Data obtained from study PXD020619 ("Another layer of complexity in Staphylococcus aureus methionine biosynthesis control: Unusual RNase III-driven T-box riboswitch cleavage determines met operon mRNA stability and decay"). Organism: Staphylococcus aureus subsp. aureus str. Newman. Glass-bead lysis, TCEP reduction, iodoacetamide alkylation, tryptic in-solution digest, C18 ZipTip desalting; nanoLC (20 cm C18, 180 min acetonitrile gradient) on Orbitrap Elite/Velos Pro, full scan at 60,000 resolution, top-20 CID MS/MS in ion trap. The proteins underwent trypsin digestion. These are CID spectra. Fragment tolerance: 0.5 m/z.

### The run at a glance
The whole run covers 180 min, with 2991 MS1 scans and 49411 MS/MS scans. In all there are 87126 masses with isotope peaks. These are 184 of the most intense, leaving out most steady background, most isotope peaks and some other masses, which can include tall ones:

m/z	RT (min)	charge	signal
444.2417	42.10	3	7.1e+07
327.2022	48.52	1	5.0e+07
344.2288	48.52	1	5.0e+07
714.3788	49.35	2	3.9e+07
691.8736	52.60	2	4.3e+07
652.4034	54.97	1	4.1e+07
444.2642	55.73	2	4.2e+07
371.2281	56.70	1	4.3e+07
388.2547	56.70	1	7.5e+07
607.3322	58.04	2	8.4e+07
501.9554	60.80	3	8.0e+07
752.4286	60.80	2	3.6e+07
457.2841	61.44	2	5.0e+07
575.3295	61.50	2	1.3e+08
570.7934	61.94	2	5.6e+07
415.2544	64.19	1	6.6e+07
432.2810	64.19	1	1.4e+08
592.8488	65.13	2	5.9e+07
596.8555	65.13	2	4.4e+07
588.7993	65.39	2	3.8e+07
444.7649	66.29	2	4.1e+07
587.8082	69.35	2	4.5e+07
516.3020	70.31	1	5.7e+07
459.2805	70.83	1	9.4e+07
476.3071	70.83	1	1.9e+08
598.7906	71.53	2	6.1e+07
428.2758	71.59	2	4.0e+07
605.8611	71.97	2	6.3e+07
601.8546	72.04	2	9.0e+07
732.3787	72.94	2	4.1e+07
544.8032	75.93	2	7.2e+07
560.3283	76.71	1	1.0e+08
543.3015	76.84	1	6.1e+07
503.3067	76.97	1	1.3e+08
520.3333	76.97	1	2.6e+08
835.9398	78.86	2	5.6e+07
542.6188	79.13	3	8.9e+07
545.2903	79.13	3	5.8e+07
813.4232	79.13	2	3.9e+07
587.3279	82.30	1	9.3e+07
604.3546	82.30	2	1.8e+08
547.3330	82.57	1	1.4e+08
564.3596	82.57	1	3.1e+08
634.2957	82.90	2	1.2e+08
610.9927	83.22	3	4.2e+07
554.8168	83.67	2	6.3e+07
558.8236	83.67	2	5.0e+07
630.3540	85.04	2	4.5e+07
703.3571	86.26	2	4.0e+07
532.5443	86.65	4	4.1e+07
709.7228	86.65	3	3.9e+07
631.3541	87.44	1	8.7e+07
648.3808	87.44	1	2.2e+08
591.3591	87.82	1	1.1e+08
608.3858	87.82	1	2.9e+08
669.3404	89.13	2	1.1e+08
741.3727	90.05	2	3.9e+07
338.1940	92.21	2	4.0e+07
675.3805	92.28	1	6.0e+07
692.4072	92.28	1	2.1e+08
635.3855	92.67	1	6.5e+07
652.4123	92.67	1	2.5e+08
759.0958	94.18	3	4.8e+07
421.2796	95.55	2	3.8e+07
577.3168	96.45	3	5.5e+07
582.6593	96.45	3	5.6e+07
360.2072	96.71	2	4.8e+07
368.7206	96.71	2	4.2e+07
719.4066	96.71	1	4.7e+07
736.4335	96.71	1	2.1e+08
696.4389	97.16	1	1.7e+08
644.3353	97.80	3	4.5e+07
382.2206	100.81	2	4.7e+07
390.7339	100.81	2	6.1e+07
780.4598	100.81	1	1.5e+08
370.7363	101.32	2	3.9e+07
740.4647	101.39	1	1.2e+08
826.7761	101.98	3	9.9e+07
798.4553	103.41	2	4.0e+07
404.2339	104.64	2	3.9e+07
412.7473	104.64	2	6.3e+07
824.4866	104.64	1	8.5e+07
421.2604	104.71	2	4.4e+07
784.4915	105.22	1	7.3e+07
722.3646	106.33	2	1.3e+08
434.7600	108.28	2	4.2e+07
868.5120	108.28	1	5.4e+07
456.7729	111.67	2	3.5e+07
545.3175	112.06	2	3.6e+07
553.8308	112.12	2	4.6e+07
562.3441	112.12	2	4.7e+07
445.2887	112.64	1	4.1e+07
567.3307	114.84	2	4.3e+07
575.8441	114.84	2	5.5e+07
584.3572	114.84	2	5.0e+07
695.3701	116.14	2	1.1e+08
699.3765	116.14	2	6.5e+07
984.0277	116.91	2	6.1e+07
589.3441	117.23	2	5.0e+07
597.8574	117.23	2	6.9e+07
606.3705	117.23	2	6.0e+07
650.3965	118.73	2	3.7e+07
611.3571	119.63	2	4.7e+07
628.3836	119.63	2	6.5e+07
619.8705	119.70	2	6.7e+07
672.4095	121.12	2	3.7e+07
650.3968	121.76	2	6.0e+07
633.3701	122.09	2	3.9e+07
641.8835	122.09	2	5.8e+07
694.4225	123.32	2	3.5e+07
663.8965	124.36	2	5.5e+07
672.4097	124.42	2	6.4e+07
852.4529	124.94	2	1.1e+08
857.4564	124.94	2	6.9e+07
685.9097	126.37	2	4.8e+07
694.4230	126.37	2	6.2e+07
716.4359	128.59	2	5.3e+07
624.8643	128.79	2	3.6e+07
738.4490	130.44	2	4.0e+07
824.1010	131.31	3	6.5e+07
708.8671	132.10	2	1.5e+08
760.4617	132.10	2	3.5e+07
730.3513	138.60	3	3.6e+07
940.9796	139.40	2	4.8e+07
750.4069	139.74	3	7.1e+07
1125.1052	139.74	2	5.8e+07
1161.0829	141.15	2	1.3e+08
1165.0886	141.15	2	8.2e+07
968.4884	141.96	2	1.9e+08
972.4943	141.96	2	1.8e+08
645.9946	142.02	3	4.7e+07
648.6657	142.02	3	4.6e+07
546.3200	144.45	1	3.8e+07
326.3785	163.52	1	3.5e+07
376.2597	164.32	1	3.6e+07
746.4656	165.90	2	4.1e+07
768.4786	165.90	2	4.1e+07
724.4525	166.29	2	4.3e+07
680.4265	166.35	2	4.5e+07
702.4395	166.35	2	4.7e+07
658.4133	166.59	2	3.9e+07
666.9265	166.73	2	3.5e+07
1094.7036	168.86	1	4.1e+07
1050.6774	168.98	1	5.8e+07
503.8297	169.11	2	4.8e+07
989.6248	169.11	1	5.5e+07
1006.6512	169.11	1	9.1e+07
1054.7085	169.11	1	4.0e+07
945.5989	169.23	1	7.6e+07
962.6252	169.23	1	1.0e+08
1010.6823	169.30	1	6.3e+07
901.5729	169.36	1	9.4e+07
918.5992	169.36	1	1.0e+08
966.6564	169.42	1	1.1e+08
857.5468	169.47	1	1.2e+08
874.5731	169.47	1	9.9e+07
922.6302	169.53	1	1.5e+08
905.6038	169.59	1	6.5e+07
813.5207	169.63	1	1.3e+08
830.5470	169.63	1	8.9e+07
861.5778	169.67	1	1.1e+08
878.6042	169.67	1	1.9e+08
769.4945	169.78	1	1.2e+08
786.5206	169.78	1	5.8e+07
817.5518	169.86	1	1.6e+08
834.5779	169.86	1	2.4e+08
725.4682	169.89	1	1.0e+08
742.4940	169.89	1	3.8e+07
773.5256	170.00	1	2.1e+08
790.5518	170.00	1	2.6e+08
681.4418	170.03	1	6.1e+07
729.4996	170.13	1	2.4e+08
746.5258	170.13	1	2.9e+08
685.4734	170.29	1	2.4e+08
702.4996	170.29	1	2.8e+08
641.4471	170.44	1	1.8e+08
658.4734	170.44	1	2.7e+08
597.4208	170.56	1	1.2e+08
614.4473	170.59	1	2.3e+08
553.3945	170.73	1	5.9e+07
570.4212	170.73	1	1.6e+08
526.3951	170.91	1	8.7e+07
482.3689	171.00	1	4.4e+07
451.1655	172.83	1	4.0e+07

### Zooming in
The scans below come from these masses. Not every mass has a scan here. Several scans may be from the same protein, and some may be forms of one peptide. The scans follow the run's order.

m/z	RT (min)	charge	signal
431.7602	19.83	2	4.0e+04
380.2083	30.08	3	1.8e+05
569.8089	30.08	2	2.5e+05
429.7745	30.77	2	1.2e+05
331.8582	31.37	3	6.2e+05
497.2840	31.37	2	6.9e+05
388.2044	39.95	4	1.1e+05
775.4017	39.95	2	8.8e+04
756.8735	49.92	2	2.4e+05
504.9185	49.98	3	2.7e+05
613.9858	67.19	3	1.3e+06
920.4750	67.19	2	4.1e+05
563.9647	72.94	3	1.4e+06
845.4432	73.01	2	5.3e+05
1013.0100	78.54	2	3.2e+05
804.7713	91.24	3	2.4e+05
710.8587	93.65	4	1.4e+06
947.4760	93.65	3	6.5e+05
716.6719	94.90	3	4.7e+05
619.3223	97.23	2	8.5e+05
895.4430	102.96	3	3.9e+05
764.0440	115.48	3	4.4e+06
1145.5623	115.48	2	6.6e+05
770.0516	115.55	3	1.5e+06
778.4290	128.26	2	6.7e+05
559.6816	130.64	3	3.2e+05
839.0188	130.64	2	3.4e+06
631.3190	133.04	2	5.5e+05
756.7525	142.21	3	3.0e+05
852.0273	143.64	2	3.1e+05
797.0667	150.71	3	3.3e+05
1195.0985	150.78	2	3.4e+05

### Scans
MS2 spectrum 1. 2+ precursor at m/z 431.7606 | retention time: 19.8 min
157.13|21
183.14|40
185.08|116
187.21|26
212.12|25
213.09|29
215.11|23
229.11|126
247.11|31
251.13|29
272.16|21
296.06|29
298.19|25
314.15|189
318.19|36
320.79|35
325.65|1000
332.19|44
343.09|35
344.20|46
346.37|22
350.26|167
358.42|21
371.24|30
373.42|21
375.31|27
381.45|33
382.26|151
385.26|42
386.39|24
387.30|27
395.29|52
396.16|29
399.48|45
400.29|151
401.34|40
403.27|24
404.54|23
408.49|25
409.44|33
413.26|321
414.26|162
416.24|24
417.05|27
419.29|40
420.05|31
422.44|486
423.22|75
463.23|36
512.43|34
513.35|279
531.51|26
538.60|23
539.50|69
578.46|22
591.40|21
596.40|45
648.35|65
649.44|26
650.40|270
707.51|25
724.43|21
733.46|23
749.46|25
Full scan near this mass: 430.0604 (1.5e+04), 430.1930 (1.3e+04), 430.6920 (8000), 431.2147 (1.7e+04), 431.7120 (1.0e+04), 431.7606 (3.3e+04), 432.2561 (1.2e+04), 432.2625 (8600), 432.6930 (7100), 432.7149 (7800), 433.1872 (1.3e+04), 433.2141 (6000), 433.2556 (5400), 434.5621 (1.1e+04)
Annotated peaks: 185.08: y1, 272.16: y2, 400.29: y3, 513.35: y4, 650.40: y5, 325.65: y5++, 350.26: b3, 591.40: b5, 332.19: b3-H2O, 382.26: y3-H2O or y6++, 422.44: precursor-H2O++, 401.34: y3 M+1
Peptide call: VLHIQSR[Label:13C(6)15N(4)] - firm
Protein: FMN-dependent NADH:quinone oxidoreductase (azoR, Q932K5)

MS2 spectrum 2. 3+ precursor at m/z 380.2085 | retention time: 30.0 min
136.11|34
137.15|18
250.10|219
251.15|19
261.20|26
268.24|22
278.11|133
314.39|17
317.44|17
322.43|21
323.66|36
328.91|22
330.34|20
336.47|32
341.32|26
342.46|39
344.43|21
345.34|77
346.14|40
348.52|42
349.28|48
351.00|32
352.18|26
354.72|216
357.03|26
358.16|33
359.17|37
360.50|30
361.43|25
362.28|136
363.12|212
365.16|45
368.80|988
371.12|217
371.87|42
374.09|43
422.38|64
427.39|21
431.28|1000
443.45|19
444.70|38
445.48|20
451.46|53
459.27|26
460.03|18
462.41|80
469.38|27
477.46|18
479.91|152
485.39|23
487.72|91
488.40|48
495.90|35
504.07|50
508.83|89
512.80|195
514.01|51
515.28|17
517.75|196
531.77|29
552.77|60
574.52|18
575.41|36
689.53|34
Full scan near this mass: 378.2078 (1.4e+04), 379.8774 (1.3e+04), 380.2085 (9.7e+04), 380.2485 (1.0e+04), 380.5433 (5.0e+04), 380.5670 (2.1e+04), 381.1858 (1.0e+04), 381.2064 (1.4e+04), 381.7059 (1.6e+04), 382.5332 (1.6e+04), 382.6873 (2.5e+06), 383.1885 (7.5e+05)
Annotated peaks: 363.12: y3, 462.41: y4, 575.41: y5, 689.53: y6, 431.28: y8++, 512.80: y9++, 278.11: b2, 250.10: a2, 136.11: Imm-Y
Peptide call: NYTANLVHAK[Label:13C(6)15N(2)] - firm
Protein: 65 kDa membrane protein (NWMN_1872, A6QIG2) (or a close relative)

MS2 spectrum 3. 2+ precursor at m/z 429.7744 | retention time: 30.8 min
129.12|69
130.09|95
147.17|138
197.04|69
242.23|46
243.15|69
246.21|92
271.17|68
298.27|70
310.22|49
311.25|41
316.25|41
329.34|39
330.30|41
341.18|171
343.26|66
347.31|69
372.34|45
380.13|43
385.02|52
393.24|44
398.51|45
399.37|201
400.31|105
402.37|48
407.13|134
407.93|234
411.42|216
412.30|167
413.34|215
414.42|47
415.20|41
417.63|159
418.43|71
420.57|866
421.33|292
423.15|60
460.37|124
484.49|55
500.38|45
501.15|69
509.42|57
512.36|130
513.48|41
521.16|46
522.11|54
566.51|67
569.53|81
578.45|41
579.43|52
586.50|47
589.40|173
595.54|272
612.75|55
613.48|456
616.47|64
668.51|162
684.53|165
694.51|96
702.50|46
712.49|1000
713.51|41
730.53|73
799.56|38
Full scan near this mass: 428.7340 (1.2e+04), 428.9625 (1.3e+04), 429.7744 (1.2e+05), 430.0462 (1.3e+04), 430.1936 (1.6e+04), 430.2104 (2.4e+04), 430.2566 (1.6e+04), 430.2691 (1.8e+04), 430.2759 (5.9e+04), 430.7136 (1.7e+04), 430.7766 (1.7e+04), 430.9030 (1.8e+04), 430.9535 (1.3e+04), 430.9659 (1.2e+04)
Annotated peaks: 147.17: y1, 246.21: y2, 347.31: y3, 460.37: y4, 589.40: y5, 702.50: y6, 399.37: b3, 512.36: b4, 613.48: b5, 712.49: b6, 130.09: y1-NH3, 329.34: y3-H2O, 330.30: y3-NH3, 694.51: b6-H2O, 242.23: a2, 684.53: a6 or y6-H2O, 420.57: precursor-H2O++, 513.48: b4 M+1, 713.51: b6 M+1
Peptide call: RIEITVK - firm
Protein: 65 kDa membrane protein (NWMN_1872, A6QIG2) (or a close relative)

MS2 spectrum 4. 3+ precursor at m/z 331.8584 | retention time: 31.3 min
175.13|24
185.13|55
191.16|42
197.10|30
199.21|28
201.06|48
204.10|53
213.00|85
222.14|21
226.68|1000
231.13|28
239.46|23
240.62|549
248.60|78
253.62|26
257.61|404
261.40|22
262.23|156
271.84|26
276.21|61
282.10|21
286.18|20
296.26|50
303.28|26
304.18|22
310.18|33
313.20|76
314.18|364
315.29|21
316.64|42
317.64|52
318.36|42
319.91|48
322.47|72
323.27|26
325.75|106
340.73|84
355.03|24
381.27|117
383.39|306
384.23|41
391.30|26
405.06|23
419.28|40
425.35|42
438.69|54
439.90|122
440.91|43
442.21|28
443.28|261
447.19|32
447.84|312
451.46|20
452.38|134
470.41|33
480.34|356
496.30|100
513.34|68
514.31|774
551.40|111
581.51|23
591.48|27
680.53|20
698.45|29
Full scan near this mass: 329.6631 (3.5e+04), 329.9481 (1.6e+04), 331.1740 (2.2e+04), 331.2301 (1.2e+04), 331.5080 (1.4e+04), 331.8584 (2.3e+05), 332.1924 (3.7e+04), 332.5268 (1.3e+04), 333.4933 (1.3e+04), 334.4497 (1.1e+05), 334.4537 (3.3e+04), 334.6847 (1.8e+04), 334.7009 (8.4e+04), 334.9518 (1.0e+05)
Annotated peaks: 381.27: y3, 480.34: y4, 680.53: y6, 314.18: b3, 514.31: b5, 257.61: b5++, 496.30: b5-H2O
Peptide call: SIISIVYQA - good
Protein: Recombination inhibitory protein MutS2 (mutS2_1, A0A380EIR6)

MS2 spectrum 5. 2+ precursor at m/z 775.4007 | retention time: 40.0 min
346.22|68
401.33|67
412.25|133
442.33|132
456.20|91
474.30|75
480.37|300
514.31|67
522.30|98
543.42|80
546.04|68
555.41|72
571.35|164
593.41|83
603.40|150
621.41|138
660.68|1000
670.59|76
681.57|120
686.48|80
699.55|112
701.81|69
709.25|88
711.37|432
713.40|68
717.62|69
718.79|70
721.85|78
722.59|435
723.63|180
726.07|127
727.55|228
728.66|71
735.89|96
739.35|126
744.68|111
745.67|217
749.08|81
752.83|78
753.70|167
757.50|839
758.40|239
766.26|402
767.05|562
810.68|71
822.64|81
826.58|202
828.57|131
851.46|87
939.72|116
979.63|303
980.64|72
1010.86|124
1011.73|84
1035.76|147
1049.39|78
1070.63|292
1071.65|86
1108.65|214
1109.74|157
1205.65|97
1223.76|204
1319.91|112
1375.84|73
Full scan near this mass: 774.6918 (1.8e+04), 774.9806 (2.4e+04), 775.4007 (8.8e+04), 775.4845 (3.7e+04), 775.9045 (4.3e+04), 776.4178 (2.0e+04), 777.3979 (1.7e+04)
Annotated peaks: 480.37: y4, 722.59: y6, 851.46: y7, 979.63: y8, 1108.65: y9, 1223.76: y10, 726.07: y12++, 442.33: b4, 571.35: b5, 699.55: b6, 828.57: b7, 1070.63: b9, 1375.84: b12, 546.04: y9-H2O++, 1205.65: y10-H2O, 543.42: a5, 681.57: y11-H2O++ or b6-H2O, 766.26: precursor-H2O++, 723.63: y6 M+1, 980.64: y8 M+1, 1071.65: b9 M+1, 1109.74: y9 M+1
Peptide call: VARDEKELETGFR - firm
Protein: Biotin carboxylase (TMSFP482_14500, A0A5S9I4R7)

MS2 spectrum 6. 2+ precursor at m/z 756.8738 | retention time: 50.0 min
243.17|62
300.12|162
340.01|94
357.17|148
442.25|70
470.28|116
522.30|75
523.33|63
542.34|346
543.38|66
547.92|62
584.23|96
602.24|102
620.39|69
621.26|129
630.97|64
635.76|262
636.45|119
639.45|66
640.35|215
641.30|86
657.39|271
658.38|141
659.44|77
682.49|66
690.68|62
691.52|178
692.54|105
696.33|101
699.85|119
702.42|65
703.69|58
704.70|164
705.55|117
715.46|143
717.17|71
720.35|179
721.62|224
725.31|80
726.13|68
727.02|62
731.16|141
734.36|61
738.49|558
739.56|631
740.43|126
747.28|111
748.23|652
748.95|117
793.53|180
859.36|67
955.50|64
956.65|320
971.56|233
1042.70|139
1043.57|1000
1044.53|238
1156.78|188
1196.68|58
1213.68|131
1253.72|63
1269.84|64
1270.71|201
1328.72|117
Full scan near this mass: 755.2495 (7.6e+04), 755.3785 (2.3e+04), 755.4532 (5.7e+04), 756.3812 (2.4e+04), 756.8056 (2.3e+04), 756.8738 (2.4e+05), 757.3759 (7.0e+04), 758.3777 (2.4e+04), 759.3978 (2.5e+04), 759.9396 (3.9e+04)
Annotated peaks: 300.12: y2, 542.34: y4, 657.39: y5, 793.53: y6, 956.65: y7, 1043.57: y8, 522.30: y8++, 1156.78: y9, 1270.71: y10, 699.85: y11++, 243.17: b2, 357.17: b3, 470.28: b4, 720.35: b6, 971.56: b8, 1213.68: b10, 1328.72: b11, 639.45: y5-H2O, 640.35: y5-NH3, 1253.72: y10-NH3, 702.42: b6-H2O, 1196.68: b10-NH3, 442.25: a4, 748.23: precursor-H2O++, 543.38: y4 M+1, 641.30: y5-NH3 M+1, 658.38: y5 M+1, 1044.53: y8 M+1
Peptide call: NQNISYK[Label:13C(6)15N(2)]DLEDR[Label:13C(6)15N(4)] - firm
Protein: 65 kDa membrane protein (NWMN_1872, A6QIG2)

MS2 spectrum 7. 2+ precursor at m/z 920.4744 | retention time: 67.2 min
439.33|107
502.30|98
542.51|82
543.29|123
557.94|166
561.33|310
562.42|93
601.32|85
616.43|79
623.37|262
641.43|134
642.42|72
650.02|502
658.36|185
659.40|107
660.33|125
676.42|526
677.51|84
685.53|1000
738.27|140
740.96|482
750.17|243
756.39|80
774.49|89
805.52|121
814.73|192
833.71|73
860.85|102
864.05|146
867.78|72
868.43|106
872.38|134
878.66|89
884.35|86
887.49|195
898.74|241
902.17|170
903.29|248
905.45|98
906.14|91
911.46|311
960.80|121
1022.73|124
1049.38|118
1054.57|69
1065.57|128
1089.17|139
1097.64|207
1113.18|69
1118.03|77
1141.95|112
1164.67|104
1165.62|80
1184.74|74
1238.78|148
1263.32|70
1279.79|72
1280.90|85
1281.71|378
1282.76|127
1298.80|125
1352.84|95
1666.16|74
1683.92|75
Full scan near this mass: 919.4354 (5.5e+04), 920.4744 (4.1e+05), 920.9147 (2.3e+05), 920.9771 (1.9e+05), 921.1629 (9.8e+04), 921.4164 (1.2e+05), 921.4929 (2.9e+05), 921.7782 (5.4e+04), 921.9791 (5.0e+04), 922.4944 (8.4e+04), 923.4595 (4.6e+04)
Annotated peaks: 561.33: y4, 676.42: y5, 557.94: y9++, 601.32: y10++, 1298.80: y11, 650.02: y11++, 685.53: y12++, 750.17: y13++, 814.73: y14++, 864.05: y15++, 542.51: b5, 1164.67: b11, 1279.79: b12, 833.71: b15++, 543.29: y4-H2O, 658.36: y5-H2O, 887.49: y7-NH3, 1097.64: y9-NH3, 1184.74: y10-NH3, 1281.71: y11-NH3, 740.96: y13-H2O++, 805.52: b8-H2O or y14-H2O++, 911.46: precursor-H2O++, 562.42: y4 M+1, 677.51: y5 M+1, 1165.62: b11 M+1, 1282.76: y11-NH3 M+1
Peptide call: LVEEAPSPILDDETRR - firm
Protein: Biotin carboxylase (TMSFP482_14500, A0A5S9I4R7)

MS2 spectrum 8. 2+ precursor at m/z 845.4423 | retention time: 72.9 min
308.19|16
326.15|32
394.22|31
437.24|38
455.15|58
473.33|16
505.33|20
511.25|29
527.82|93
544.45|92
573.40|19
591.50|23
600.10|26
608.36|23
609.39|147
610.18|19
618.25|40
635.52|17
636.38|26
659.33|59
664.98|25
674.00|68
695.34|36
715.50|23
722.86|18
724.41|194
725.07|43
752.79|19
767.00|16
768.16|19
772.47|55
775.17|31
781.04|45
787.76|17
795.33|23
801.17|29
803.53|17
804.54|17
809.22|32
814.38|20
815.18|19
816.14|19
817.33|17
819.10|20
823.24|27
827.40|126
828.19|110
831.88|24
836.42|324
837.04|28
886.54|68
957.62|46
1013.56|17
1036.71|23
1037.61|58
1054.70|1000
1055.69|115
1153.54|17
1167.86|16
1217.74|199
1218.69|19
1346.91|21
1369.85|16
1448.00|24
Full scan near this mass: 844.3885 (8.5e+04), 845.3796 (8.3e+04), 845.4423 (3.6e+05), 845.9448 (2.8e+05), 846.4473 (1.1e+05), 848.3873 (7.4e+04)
Annotated peaks: 544.45: y4, 659.33: y5, 772.47: y6, 886.54: y7, 957.62: y8, 1054.70: y9, 527.82: y9++, 1217.74: y10, 609.39: y10++, 1346.91: y11, 674.00: y11++, 724.41: y12++, 781.04: y13++, 473.33: b4, 636.38: b5, 1036.71: y9-H2O, 1037.61: y9-NH3, 326.15: b3-H2O, 455.15: b4-H2O, 618.25: b5-H2O, 1013.56: b9-H2O, 608.36: a5, 836.42: precursor-H2O++, 1055.69: y9 M+1, 1218.69: y10 M+1
Peptide call: EITEYPANLDQLKR - firm
Protein: Adenylosuccinate synthetase (purA, P65884)

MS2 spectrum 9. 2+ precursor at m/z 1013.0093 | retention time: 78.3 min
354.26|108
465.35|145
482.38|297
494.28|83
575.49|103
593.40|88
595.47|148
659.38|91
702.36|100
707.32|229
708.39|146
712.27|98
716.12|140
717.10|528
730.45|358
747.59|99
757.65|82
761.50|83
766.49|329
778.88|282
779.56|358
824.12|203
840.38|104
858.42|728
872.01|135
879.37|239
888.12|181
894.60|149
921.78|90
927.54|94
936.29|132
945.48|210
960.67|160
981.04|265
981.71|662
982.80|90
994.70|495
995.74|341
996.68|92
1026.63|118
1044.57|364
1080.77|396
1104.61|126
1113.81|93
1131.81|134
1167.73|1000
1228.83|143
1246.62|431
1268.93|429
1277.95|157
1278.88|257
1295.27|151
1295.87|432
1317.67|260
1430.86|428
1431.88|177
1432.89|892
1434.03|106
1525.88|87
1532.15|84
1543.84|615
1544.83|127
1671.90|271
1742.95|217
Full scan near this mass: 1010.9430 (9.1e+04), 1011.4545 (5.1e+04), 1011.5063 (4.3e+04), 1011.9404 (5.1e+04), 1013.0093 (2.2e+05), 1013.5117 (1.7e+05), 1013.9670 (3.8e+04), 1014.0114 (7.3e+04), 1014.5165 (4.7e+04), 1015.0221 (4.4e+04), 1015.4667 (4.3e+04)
Annotated peaks: 354.26: y3, 482.38: y4, 595.47: y5, 779.56: y7, 894.60: y8, 981.71: y9, 1080.77: y10, 1167.73: y11, 1295.87: y12, 1432.89: y13, 717.10: y13++, 766.49: y14++, 824.12: y15++, 888.12: y16++, 494.28: b4, 593.40: b5, 730.45: b6, 858.42: b7, 945.48: b8, 1044.57: b9, 1246.62: b11, 1317.67: b12, 659.38: b12++, 1430.86: b13, 716.12: b13++, 1543.84: b14, 1671.90: b15, 1742.95: b16, 872.01: b16++, 936.29: b17++, 465.35: y4-NH3, 761.50: y7-H2O, 757.65: y14-H2O++, 840.38: b7-H2O, 927.54: b8-H2O, 1026.63: b9-H2O, 1525.88: b14-H2O, 702.36: a6, 982.80: y9 M+1, 1431.88: b13 M+1, 1434.03: y13 M+1, 1544.83: b14 M+1
Peptide call: SYQDVHQSVSDALIQAQK[Label:13C(6)15N(2)] - firm
Protein: Uncharacterized protein (NWMN_1102, A0A0H3KFX5)

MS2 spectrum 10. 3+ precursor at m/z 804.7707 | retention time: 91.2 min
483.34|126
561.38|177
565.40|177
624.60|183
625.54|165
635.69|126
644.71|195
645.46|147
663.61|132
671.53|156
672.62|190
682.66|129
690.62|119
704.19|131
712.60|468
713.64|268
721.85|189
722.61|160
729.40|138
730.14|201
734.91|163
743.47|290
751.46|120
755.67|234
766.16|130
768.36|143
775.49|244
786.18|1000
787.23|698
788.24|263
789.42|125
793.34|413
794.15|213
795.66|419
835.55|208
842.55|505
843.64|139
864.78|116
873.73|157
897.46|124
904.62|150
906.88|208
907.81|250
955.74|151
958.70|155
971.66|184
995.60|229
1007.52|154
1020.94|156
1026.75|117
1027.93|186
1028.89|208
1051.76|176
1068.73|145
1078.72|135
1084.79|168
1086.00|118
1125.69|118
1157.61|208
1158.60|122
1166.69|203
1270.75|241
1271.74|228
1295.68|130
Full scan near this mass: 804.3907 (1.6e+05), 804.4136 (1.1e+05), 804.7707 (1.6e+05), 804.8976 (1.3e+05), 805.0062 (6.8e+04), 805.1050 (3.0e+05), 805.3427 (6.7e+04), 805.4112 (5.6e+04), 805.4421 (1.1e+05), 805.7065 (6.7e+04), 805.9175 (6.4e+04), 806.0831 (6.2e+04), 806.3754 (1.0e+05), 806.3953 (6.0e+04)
Annotated peaks: 565.40: y5, 835.55: y16++, 743.47: b7, 751.46: b14++, 1007.52: y10-H2O
Peptide call: AK[Label:13C(6)15N(2)]ADSYVPYTIAVNGTSTPILSK[Label:13C(6)15N(2)] - speculative
Protein: 65 kDa membrane protein (NWMN_1872, A6QIG2), if the peptide is right

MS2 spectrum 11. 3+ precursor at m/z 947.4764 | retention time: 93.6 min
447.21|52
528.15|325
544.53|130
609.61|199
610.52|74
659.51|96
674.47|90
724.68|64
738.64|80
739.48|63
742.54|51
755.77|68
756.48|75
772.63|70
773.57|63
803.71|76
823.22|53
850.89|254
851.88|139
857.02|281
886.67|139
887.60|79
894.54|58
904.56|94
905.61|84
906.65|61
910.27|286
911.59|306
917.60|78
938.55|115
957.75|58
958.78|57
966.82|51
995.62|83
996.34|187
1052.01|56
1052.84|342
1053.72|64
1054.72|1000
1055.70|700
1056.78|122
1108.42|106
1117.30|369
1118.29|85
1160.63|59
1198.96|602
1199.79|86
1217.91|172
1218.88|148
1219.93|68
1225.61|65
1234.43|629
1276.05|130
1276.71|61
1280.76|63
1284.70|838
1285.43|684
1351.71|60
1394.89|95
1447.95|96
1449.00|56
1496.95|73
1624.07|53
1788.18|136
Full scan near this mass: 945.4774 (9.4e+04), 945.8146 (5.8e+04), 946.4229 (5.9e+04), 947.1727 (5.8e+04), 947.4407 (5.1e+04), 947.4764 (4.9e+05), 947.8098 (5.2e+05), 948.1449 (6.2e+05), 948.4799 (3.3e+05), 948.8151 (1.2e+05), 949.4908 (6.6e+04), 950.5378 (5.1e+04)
Compared with scan 8, the neutral mass is about 1150.54 Da heavier. The peaks in common include that scan's y5, y6, y7, y8, y9, y9++, y10 and y12++. Moved by the same mass: that scan's b4 to 1624.07 (b14 here).
Annotated peaks: 544.53: y4, 659.51: y5, 772.63: y6, 886.67: y7, 957.75: y8, 1054.72: y9, 528.15: y9++, 1217.91: y10, 1447.95: y12, 724.68: y12++, 823.22: y21+++, 738.64: b6, 966.82: b8, 1280.76: b11, 1624.07: b14, 803.71: b14-H2O++, 609.61: b5 or y10++, 995.62: y17++ or a9, 887.60: y7 M+1, 1055.70: y9 M+1, 1218.88: y10 M+1, 1449.00: y12 M+1
Peptide call: IC[Carbamidomethyl]TAYELDGKEITEYPANLDQLKR - firm
Protein: Adenylosuccinate synthetase (purA, P65884)

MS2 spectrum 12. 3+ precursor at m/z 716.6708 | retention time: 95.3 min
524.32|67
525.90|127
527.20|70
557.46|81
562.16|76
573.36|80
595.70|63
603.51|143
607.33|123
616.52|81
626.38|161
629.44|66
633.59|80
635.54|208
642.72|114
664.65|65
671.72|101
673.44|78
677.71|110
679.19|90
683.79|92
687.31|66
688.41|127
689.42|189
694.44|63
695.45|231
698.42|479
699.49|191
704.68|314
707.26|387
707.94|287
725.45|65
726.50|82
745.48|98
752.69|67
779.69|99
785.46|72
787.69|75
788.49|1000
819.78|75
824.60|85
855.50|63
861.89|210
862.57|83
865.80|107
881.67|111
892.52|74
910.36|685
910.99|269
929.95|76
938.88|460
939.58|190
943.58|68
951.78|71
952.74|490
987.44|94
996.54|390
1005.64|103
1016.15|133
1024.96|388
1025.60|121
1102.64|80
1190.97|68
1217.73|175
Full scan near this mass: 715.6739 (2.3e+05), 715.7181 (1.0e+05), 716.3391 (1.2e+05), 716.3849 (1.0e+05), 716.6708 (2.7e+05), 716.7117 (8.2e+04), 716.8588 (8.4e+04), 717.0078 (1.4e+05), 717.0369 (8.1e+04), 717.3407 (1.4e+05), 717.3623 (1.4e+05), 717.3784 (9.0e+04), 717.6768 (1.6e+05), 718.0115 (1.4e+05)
Annotated peaks: 689.42: y11++, 788.49: y13++, 861.89: y14++, 910.36: y15++, 938.88: y16++, 996.54: y17++, 1024.96: y18++, 683.79: y18+++, 573.36: b6, 855.50: y7-H2O, 929.95: y16-H2O++
Peptide call: VGDGPFPTELFDEDGHHIR[Label:13C(6)15N(4)] - good
Protein: Adenylosuccinate synthetase (purA, P65884)

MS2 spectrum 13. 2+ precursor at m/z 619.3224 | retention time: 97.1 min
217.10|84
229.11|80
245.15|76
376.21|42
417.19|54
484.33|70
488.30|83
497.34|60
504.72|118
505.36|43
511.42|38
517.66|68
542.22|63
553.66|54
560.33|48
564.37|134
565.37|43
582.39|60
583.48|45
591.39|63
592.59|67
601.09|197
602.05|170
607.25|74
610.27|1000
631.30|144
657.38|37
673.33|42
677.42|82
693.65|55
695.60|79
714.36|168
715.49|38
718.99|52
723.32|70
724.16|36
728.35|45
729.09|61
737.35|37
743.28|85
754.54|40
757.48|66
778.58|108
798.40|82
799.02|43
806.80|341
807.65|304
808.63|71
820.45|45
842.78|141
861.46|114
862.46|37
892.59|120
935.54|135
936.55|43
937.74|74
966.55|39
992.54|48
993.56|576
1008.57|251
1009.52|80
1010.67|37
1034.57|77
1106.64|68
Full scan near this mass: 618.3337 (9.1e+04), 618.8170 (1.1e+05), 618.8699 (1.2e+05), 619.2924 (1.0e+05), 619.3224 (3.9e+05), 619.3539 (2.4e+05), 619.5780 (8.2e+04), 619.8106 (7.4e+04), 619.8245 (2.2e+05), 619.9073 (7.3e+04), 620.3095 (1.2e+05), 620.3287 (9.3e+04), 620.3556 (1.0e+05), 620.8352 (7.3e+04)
Annotated peaks: 484.33: y4, 631.30: y5, 778.58: y6, 892.59: y7, 993.56: y8, 497.34: y8++, 1106.64: y9, 245.15: b2, 607.25: b5, 754.54: b6, 488.30: y8-H2O++, 737.35: b6-NH3, 966.55: b8-H2O, 217.10: a2, 610.27: precursor-H2O++
Peptide call: MLTNFFTEVK[Label:13C(6)15N(2)] - firm
Protein: Iron-sulfur cluster carrier protein (NWMN_2067, A0A0H3K9T9)

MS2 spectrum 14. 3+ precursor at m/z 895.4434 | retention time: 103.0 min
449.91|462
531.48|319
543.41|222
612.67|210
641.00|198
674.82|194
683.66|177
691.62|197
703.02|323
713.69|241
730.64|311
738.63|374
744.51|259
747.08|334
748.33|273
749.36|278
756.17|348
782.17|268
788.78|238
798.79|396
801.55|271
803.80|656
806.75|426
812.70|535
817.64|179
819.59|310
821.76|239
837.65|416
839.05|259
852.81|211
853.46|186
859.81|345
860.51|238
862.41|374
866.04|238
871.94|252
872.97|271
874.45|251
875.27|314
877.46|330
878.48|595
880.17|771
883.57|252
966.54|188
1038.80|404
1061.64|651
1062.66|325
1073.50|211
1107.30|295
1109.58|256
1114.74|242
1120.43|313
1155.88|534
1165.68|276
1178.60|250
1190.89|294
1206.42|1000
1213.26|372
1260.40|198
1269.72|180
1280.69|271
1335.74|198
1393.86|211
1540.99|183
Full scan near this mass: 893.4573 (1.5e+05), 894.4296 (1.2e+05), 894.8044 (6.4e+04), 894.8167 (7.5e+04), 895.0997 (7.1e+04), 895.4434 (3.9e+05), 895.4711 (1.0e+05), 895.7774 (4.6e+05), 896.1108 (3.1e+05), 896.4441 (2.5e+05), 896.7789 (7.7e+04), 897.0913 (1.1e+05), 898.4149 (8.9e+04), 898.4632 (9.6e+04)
Against scan 11, the neutral mass is about 156.10 Da lighter. The peaks in common include that scan's b6, b8 and b11. Moved by the same mass, divided by the ion's charge: scan 11's y7 to 730.64 (y6 here), y8 to 801.55 (y7 here), y9++ to 449.91 (y8++ here), y10 to 1061.64 (y9 here).
Annotated peaks: 730.64: y6, 801.55: y7, 449.91: y8++, 1061.64: y9, 531.48: y9++, 1190.89: y10, 703.02: y12++, 1038.80: y18++, 1120.43: y19++, 1155.88: y20++, 1206.42: y21++, 738.63: b6, 966.54: b8, 1280.69: b11, 641.00: b11++, 1393.86: b12, 812.70: b14++, 1213.26: b21++, 1269.72: b22++, 1062.66: y9 M+1
Peptide call: IC[Carbamidomethyl]TAYELDGKEITEYPANLDQLK - firm
Protein: Adenylosuccinate synthetase (purA, P65884)

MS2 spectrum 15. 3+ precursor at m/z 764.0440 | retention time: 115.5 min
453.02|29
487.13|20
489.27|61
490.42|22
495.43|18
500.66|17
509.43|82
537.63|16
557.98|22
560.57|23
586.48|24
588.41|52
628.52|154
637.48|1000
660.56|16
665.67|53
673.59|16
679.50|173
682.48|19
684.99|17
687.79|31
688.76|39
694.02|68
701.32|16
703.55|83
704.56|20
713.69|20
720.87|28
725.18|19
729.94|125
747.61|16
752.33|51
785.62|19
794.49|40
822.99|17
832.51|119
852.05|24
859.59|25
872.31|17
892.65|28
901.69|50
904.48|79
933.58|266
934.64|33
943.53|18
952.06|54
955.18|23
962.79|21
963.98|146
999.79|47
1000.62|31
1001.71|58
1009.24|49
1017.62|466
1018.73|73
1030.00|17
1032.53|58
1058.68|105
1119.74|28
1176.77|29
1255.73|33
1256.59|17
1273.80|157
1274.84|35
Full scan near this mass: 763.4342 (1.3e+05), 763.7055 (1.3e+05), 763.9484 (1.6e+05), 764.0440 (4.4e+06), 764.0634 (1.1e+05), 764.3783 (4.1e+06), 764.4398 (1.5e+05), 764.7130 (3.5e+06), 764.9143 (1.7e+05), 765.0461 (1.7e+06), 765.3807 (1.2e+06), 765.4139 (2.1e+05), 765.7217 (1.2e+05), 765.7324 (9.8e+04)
Annotated peaks: 489.27: y4, 588.41: y5, 703.55: y6, 832.51: y7, 933.58: y8, 1119.74: y9, 560.57: y9++, 1176.77: y10, 1273.80: y11, 637.48: y11++, 694.02: y12++, 1001.71: y17++, 904.48: b7, 1017.62: b8, 509.43: b8++, 557.98: b9++, 586.48: b10++, 679.50: b11++, 729.94: b12++, 794.49: b13++, 852.05: b14++, 901.69: b15++, 952.06: b16++, 1009.24: b17++, 1058.68: b18++, 1255.73: y11-H2O, 628.52: y11-H2O++ or b5-H2O, 490.42: y4 M+1, 704.56: y6 M+1, 934.64: y8 M+1, 1018.73: b8 M+1, 1256.59: y11-H2O M+1, 1274.84: y11 M+1
Peptide call: C[Carbamidomethyl]KPIFEELPGWTEDVTNVR - firm
Protein: a variant or close relative of Adenylosuccinate synthetase (purA, P65884)

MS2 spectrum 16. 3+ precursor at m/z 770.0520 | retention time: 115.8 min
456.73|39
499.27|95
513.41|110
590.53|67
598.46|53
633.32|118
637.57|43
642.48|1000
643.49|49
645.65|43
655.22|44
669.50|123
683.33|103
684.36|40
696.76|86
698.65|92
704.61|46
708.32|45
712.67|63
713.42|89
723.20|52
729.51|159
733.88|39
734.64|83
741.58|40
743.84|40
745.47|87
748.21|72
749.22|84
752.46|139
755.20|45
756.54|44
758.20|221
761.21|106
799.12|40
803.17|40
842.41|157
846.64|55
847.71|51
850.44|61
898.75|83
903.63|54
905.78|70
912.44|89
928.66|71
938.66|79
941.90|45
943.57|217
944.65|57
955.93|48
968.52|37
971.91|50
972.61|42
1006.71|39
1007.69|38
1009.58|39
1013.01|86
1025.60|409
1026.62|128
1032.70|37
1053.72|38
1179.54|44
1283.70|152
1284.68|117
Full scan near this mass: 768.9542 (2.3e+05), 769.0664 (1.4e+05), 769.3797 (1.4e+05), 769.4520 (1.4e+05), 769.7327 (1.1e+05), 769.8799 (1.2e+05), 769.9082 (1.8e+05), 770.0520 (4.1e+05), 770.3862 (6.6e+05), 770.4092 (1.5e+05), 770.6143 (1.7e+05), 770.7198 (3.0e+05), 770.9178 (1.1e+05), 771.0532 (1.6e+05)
Annotated peaks: 499.27: y4, 598.46: y5, 713.42: y6, 842.41: y7, 943.57: y8, 1283.70: y11, 642.48: y11++, 1006.71: y17++, 912.44: b7, 456.73: b7++, 1025.60: b8, 513.41: b8++, 1179.54: b10, 590.53: b10++, 683.33: b11++, 733.88: b12++, 955.93: b16++, 1013.01: b17++, 633.32: y11-H2O++, 944.65: y8 M+1, 1026.62: b8 M+1, 1284.68: y11 M+1
Peptide call: C[Carbamidomethyl]K[Label:13C(6)15N(2)]PIFEELPGWTEDVTNVR[Label:13C(6)15N(4)] - firm
Protein: a variant or close relative of Adenylosuccinate synthetase (purA, P65884)

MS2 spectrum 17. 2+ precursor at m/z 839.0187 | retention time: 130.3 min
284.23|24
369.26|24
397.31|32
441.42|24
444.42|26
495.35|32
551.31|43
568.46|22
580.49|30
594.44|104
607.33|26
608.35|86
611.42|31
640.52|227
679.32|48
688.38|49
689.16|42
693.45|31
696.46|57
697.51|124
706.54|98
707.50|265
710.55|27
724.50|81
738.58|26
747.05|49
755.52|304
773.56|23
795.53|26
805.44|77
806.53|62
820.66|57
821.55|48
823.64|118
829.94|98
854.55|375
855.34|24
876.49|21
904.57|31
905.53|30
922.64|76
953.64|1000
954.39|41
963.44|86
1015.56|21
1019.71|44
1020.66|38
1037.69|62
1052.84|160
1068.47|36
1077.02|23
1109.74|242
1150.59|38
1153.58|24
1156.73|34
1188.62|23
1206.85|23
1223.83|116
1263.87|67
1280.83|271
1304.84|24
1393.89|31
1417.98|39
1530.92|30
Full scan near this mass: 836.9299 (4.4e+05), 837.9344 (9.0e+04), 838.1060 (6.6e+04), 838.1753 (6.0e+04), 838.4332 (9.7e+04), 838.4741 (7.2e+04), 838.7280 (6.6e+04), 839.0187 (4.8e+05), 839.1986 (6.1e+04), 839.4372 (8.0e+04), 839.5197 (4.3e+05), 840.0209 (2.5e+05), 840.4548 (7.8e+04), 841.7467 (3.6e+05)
Annotated peaks: 444.42: y4, 640.52: y6, 755.52: y7, 854.55: y8, 953.64: y9, 1052.84: y10, 1109.74: y11, 1223.83: y12, 1280.83: y13, 1393.89: y14, 697.51: y14++, 747.05: y15++, 284.23: b3, 397.31: b4, 568.46: b6, 724.50: b8, 823.64: b9, 922.64: b10, 1037.69: b11, 1304.84: b14, 1417.98: b15, 1530.92: b16, 1206.85: y12-NH3, 1263.87: y13-NH3, 551.31: b6-NH3, 607.33: b7-H2O, 608.35: b7-NH3, 706.54: b8-H2O, 707.50: b8-NH3, 904.57: b10-H2O, 1019.71: b11-H2O, 369.26: a4, 696.46: a8, 795.53: a9, 829.94: precursor-H2O++
Peptide call: LAVIGNGVVVDPVALLK - firm
Protein: Adenylosuccinate synthetase (purA, P65884)

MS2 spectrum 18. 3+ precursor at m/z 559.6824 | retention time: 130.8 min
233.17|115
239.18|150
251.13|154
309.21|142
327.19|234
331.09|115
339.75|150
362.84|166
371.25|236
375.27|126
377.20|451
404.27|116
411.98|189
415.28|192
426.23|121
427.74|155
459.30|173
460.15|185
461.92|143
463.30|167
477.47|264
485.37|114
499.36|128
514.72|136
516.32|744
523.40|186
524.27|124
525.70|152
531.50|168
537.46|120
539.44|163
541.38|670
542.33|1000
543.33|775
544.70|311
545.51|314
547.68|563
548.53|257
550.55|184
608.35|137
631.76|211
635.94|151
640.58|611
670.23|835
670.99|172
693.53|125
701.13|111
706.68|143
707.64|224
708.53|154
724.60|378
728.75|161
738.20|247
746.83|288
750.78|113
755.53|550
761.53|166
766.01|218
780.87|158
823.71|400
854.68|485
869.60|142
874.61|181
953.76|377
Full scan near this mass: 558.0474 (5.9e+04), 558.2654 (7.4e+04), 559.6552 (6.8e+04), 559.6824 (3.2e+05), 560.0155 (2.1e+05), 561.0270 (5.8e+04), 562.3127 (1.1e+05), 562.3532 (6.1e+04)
Same neutral mass as scan 17, in a different charge state and at about the same time. Shared peaks include scan 17's b8, b9, y6, y7, y8 and y9.
Annotated peaks: 640.58: y6, 755.53: y7, 854.68: y8, 953.76: y9, 477.47: y9++, 724.60: b8, 362.84: b8++, 823.71: b9, 461.92: b10++, 766.01: b16++
Peptide call: LAVIGNGVVVDPVALLK - good
Protein: Adenylosuccinate synthetase (purA, P65884)

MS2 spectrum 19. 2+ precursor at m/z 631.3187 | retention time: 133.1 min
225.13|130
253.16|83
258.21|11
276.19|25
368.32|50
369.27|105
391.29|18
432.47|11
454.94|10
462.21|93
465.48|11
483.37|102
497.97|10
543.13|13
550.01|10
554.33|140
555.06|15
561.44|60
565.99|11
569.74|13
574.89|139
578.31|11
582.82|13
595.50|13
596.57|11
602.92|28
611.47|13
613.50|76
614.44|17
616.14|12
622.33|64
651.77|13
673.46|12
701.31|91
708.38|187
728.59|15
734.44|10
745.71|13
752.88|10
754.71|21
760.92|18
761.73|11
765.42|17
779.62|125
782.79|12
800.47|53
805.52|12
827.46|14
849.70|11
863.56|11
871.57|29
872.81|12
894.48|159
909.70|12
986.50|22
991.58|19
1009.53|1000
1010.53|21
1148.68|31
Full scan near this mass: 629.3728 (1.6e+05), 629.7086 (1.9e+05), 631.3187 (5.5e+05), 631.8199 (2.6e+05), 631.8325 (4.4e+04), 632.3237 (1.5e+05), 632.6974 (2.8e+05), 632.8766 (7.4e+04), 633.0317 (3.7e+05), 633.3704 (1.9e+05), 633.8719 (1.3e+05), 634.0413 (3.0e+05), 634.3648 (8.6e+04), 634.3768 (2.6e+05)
Annotated peaks: no assignments
Peptide call: unassigned

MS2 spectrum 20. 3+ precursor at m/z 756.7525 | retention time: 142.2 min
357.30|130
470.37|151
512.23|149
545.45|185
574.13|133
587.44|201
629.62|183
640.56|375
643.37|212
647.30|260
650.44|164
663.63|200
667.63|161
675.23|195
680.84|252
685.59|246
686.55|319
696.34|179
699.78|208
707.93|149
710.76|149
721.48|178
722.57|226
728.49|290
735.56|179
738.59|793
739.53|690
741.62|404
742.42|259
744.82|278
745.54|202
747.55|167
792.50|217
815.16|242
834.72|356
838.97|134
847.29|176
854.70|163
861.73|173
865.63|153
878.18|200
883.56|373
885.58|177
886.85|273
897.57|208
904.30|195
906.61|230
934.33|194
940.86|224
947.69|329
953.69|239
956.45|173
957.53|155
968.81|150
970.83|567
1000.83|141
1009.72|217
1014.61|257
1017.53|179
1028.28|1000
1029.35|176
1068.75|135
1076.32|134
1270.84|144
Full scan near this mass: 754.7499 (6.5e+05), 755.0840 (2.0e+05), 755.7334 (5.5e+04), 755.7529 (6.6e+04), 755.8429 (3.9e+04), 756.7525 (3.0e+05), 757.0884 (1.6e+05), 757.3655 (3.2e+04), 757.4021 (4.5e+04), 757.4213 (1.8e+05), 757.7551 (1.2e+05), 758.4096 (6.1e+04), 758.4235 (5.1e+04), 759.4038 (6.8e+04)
Annotated peaks: 470.37: y4, 640.56: y6, 741.62: y7, 854.70: y8, 953.69: y9, 1068.75: y10, 357.30: b4, 686.55: b7, 1000.83: b10, 815.16: b16++, 947.69: y18-H2O++, 834.72: b17-H2O++, 545.45: a6, 745.54: a8
Peptide call: VSGITDLSINSIDVLTGLDTVK[Label:13C(6)15N(2)] - good
Protein: Adenylosuccinate synthetase (purA, P65884)

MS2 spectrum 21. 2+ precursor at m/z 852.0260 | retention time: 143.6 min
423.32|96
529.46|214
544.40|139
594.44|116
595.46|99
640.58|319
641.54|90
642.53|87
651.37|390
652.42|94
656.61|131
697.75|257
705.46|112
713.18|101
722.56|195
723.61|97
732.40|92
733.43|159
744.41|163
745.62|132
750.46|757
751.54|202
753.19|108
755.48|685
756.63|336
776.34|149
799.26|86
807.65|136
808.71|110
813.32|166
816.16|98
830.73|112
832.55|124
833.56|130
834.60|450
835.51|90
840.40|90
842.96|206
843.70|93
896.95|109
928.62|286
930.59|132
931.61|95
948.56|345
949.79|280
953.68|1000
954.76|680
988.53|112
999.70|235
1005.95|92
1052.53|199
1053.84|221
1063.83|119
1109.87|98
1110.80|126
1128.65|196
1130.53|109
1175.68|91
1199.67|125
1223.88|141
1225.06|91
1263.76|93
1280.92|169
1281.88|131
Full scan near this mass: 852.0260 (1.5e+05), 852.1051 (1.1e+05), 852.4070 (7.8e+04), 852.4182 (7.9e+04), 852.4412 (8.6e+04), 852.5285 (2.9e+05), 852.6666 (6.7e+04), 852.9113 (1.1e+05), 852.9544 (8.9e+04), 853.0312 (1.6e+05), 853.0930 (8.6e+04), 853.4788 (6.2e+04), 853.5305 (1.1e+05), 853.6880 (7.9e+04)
Against scan 18, this peptide measures about 26.01 Da heavier. Recurring here: scan 18's y6, y7 and y9. Moved by the same mass: that scan's b8 to 750.46.
Annotated peaks: 640.58: y6, 755.48: y7, 953.68: y9, 1052.53: y10, 1109.87: y11, 1223.88: y12, 1280.92: y13, 423.32: b4, 594.44: b6, 651.37: b7, 750.46: b8, 948.56: b10, 1263.76: y13-NH3, 732.40: b8-H2O, 733.43: b8-NH3, 832.55: b9-NH3, 930.59: b10-H2O, 842.96: precursor-H2O++, 641.54: y6 M+1, 652.42: b7 M+1, 751.54: b8 M+1, 756.63: y7 M+1, 954.76: y9 M+1, 1225.06: y12 M+1, 1281.88: y13 M+1
Peptide call: [Delta:H(2)C(2)]-LAVIGNGVVVDPVALLK - fair
Protein: Adenylosuccinate synthetase (purA, P65884), if the peptide is right

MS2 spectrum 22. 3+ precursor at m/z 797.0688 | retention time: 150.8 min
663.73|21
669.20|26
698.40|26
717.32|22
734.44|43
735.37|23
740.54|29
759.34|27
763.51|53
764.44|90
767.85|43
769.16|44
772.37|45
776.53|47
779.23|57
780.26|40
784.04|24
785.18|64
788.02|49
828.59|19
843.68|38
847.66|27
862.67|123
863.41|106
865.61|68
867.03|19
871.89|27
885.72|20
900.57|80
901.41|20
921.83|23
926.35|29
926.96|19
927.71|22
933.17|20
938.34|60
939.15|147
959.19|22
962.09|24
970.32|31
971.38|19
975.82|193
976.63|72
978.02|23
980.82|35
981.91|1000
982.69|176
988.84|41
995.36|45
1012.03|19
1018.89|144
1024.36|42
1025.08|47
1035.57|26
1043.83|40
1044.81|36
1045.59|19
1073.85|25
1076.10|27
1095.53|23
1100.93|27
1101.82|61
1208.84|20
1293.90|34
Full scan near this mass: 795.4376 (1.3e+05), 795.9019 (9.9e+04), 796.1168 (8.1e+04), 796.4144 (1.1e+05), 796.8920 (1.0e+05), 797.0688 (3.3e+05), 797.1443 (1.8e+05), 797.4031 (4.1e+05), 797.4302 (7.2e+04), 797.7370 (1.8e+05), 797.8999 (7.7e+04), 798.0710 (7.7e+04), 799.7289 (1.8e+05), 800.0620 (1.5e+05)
Annotated peaks: 734.44: y6, 975.82: y8, 863.41: b16-H2O++ or b16-NH3++, 735.37: y6 M+1, 976.63: y8 M+1
Peptide call: NGLEPTEVANFLEQLSTEIER - good
Protein: Uncharacterized protein (NWMN_1102, A0A0H3KFX5)

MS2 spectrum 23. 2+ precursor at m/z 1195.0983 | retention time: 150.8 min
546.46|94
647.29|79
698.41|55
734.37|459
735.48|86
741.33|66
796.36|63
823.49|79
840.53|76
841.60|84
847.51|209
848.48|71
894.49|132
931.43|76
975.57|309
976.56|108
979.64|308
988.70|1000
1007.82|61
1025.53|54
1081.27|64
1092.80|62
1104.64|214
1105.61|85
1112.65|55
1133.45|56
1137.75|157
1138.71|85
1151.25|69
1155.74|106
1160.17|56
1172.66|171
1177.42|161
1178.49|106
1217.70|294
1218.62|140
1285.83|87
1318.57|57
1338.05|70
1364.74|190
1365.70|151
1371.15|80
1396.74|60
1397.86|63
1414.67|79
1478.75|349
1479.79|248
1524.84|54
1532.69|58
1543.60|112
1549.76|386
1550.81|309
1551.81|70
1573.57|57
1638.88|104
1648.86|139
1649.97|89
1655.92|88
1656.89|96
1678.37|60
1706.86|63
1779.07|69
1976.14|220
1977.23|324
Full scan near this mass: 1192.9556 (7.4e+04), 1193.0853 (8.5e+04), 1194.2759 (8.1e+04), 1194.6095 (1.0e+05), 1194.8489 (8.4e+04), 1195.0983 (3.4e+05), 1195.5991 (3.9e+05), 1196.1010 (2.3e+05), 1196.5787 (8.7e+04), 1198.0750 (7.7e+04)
Annotated peaks: 546.46: y4, 647.29: y5, 734.37: y6, 847.51: y7, 975.57: y8, 1104.64: y9, 1217.70: y10, 1364.74: y11, 1478.75: y12, 1549.76: y13, 1648.86: y14, 1976.14: y17, 988.70: y17++, 741.33: b7, 840.53: b8, 1025.53: b10, 1172.66: b11, 1285.83: b12, 1414.67: b13, 1655.92: b15, 979.64: y17-H2O++, 823.49: b8-NH3, 894.49: b9-NH3, 1396.74: b13-H2O, 1524.84: b14-H2O, 1638.88: b15-NH3, 735.48: y6 M+1, 848.48: y7 M+1, 976.56: y8 M+1, 1105.61: y9 M+1, 1218.62: y10 M+1, 1365.70: y11 M+1, 1479.79: y12 M+1, 1550.81: y13 M+1, 1649.97: y14 M+1, 1656.89: b15 M+1, 1977.23: y17 M+1
Peptide call: NGLEPTEVANFLEQLSTEIER - firm
Protein: Uncharacterized protein (NWMN_1102, A0A0H3KFX5)

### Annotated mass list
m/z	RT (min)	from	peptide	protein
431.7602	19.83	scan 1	VLHIQSR[Label:13C(6)15N(4)]	azoR
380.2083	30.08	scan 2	NYTANLVHAK[Label:13C(6)15N(2)]	NWMN_1872 (or a close relative)
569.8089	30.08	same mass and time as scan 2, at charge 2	NYTANLVHAK[Label:13C(6)15N(2)]	NWMN_1872 (or a close relative)
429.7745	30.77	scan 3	RIEITVK	NWMN_1872 (or a close relative)
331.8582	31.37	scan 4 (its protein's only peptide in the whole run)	SIISIVYQA	Recombination inhibitory protein MutS2 (A0A380EIR6) (rests on one peptide)
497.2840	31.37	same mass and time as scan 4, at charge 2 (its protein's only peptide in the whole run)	SIISIVYQA	Recombination inhibitory protein MutS2 (A0A380EIR6) (rests on one peptide)
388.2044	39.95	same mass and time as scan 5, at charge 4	VARDEKELETGFR	Biotin carboxylase (A0A5S9I4R7)
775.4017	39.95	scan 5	VARDEKELETGFR	Biotin carboxylase (A0A5S9I4R7)
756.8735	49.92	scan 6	NQNISYK[Label:13C(6)15N(2)]DLEDR[Label:13C(6)15N(4)]	NWMN_1872
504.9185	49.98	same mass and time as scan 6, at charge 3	NQNISYK[Label:13C(6)15N(2)]DLEDR[Label:13C(6)15N(4)]	NWMN_1872
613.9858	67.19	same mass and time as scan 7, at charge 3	LVEEAPSPILDDETRR	Biotin carboxylase (A0A5S9I4R7)
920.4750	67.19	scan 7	LVEEAPSPILDDETRR	Biotin carboxylase (A0A5S9I4R7)
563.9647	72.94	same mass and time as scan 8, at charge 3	EITEYPANLDQLKR	purA
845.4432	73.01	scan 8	EITEYPANLDQLKR	purA
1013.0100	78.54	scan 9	SYQDVHQSVSDALIQAQK[Label:13C(6)15N(2)]	Uncharacterized protein (A0A0H3KFX5)
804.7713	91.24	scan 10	AK[Label:13C(6)15N(2)]ADSYVPYTIAVNGTSTPILSK[Label:13C(6)15N(2)] (only a guess)	NWMN_1872, if the peptide is right
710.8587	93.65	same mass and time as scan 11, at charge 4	IC[Carbamidomethyl]TAYELDGKEITEYPANLDQLKR	purA
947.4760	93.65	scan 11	IC[Carbamidomethyl]TAYELDGKEITEYPANLDQLKR	purA
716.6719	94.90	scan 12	VGDGPFPTELFDEDGHHIR[Label:13C(6)15N(4)]	purA
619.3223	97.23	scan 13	MLTNFFTEVK[Label:13C(6)15N(2)]	Iron-sulfur cluster carrier protein (A0A0H3K9T9)
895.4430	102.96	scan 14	IC[Carbamidomethyl]TAYELDGKEITEYPANLDQLK	purA
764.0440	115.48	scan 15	C[Carbamidomethyl]KPIFEELPGWTEDVTNVR	a variant or close relative of purA
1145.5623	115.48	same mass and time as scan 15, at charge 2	C[Carbamidomethyl]KPIFEELPGWTEDVTNVR	a variant or close relative of purA
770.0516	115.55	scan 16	C[Carbamidomethyl]K[Label:13C(6)15N(2)]PIFEELPGWTEDVTNVR[Label:13C(6)15N(4)]	a variant or close relative of purA
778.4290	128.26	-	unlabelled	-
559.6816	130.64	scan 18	LAVIGNGVVVDPVALLK	purA
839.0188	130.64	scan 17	LAVIGNGVVVDPVALLK	purA
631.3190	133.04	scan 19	unlabelled	-
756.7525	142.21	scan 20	VSGITDLSINSIDVLTGLDTVK[Label:13C(6)15N(2)]	purA
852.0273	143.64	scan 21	[Delta:H(2)C(2)]-LAVIGNGVVVDPVALLK (uncertain)	purA, if the peptide is right
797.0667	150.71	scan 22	NGLEPTEVANFLEQLSTEIER	Uncharacterized protein (A0A0H3KFX5)
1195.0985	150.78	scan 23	NGLEPTEVANFLEQLSTEIER	Uncharacterized protein (A0A0H3KFX5)

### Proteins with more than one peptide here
- Scans 2, 3 and 6: 3 peptides of 65 kDa membrane protein (NWMN_1872, A6QIG2). These scans cover residues 73-84, 346-355 and 359-365 of its 584 residues. 2 of the peptides could also come from a close relative. Scan 10 may belong here too.
- Scans 5 and 7: 2 peptides of Biotin carboxylase (TMSFP482_14500, A0A5S9I4R7). These scans cover residues 169-181 and 237-252 of its 451 residues.
- Scans 8, 11, 12, 14, 15, 16, 17, 18 and 20: 7 peptides of Adenylosuccinate synthetase (purA, P65884) or of its close relatives. Scan 21 may belong here too.
- Scans 9, 22 and 23: 2 peptides of Uncharacterized protein (NWMN_1102, A0A0H3KFX5). These scans cover residues 18-38 and 59-76 of its 205 residues.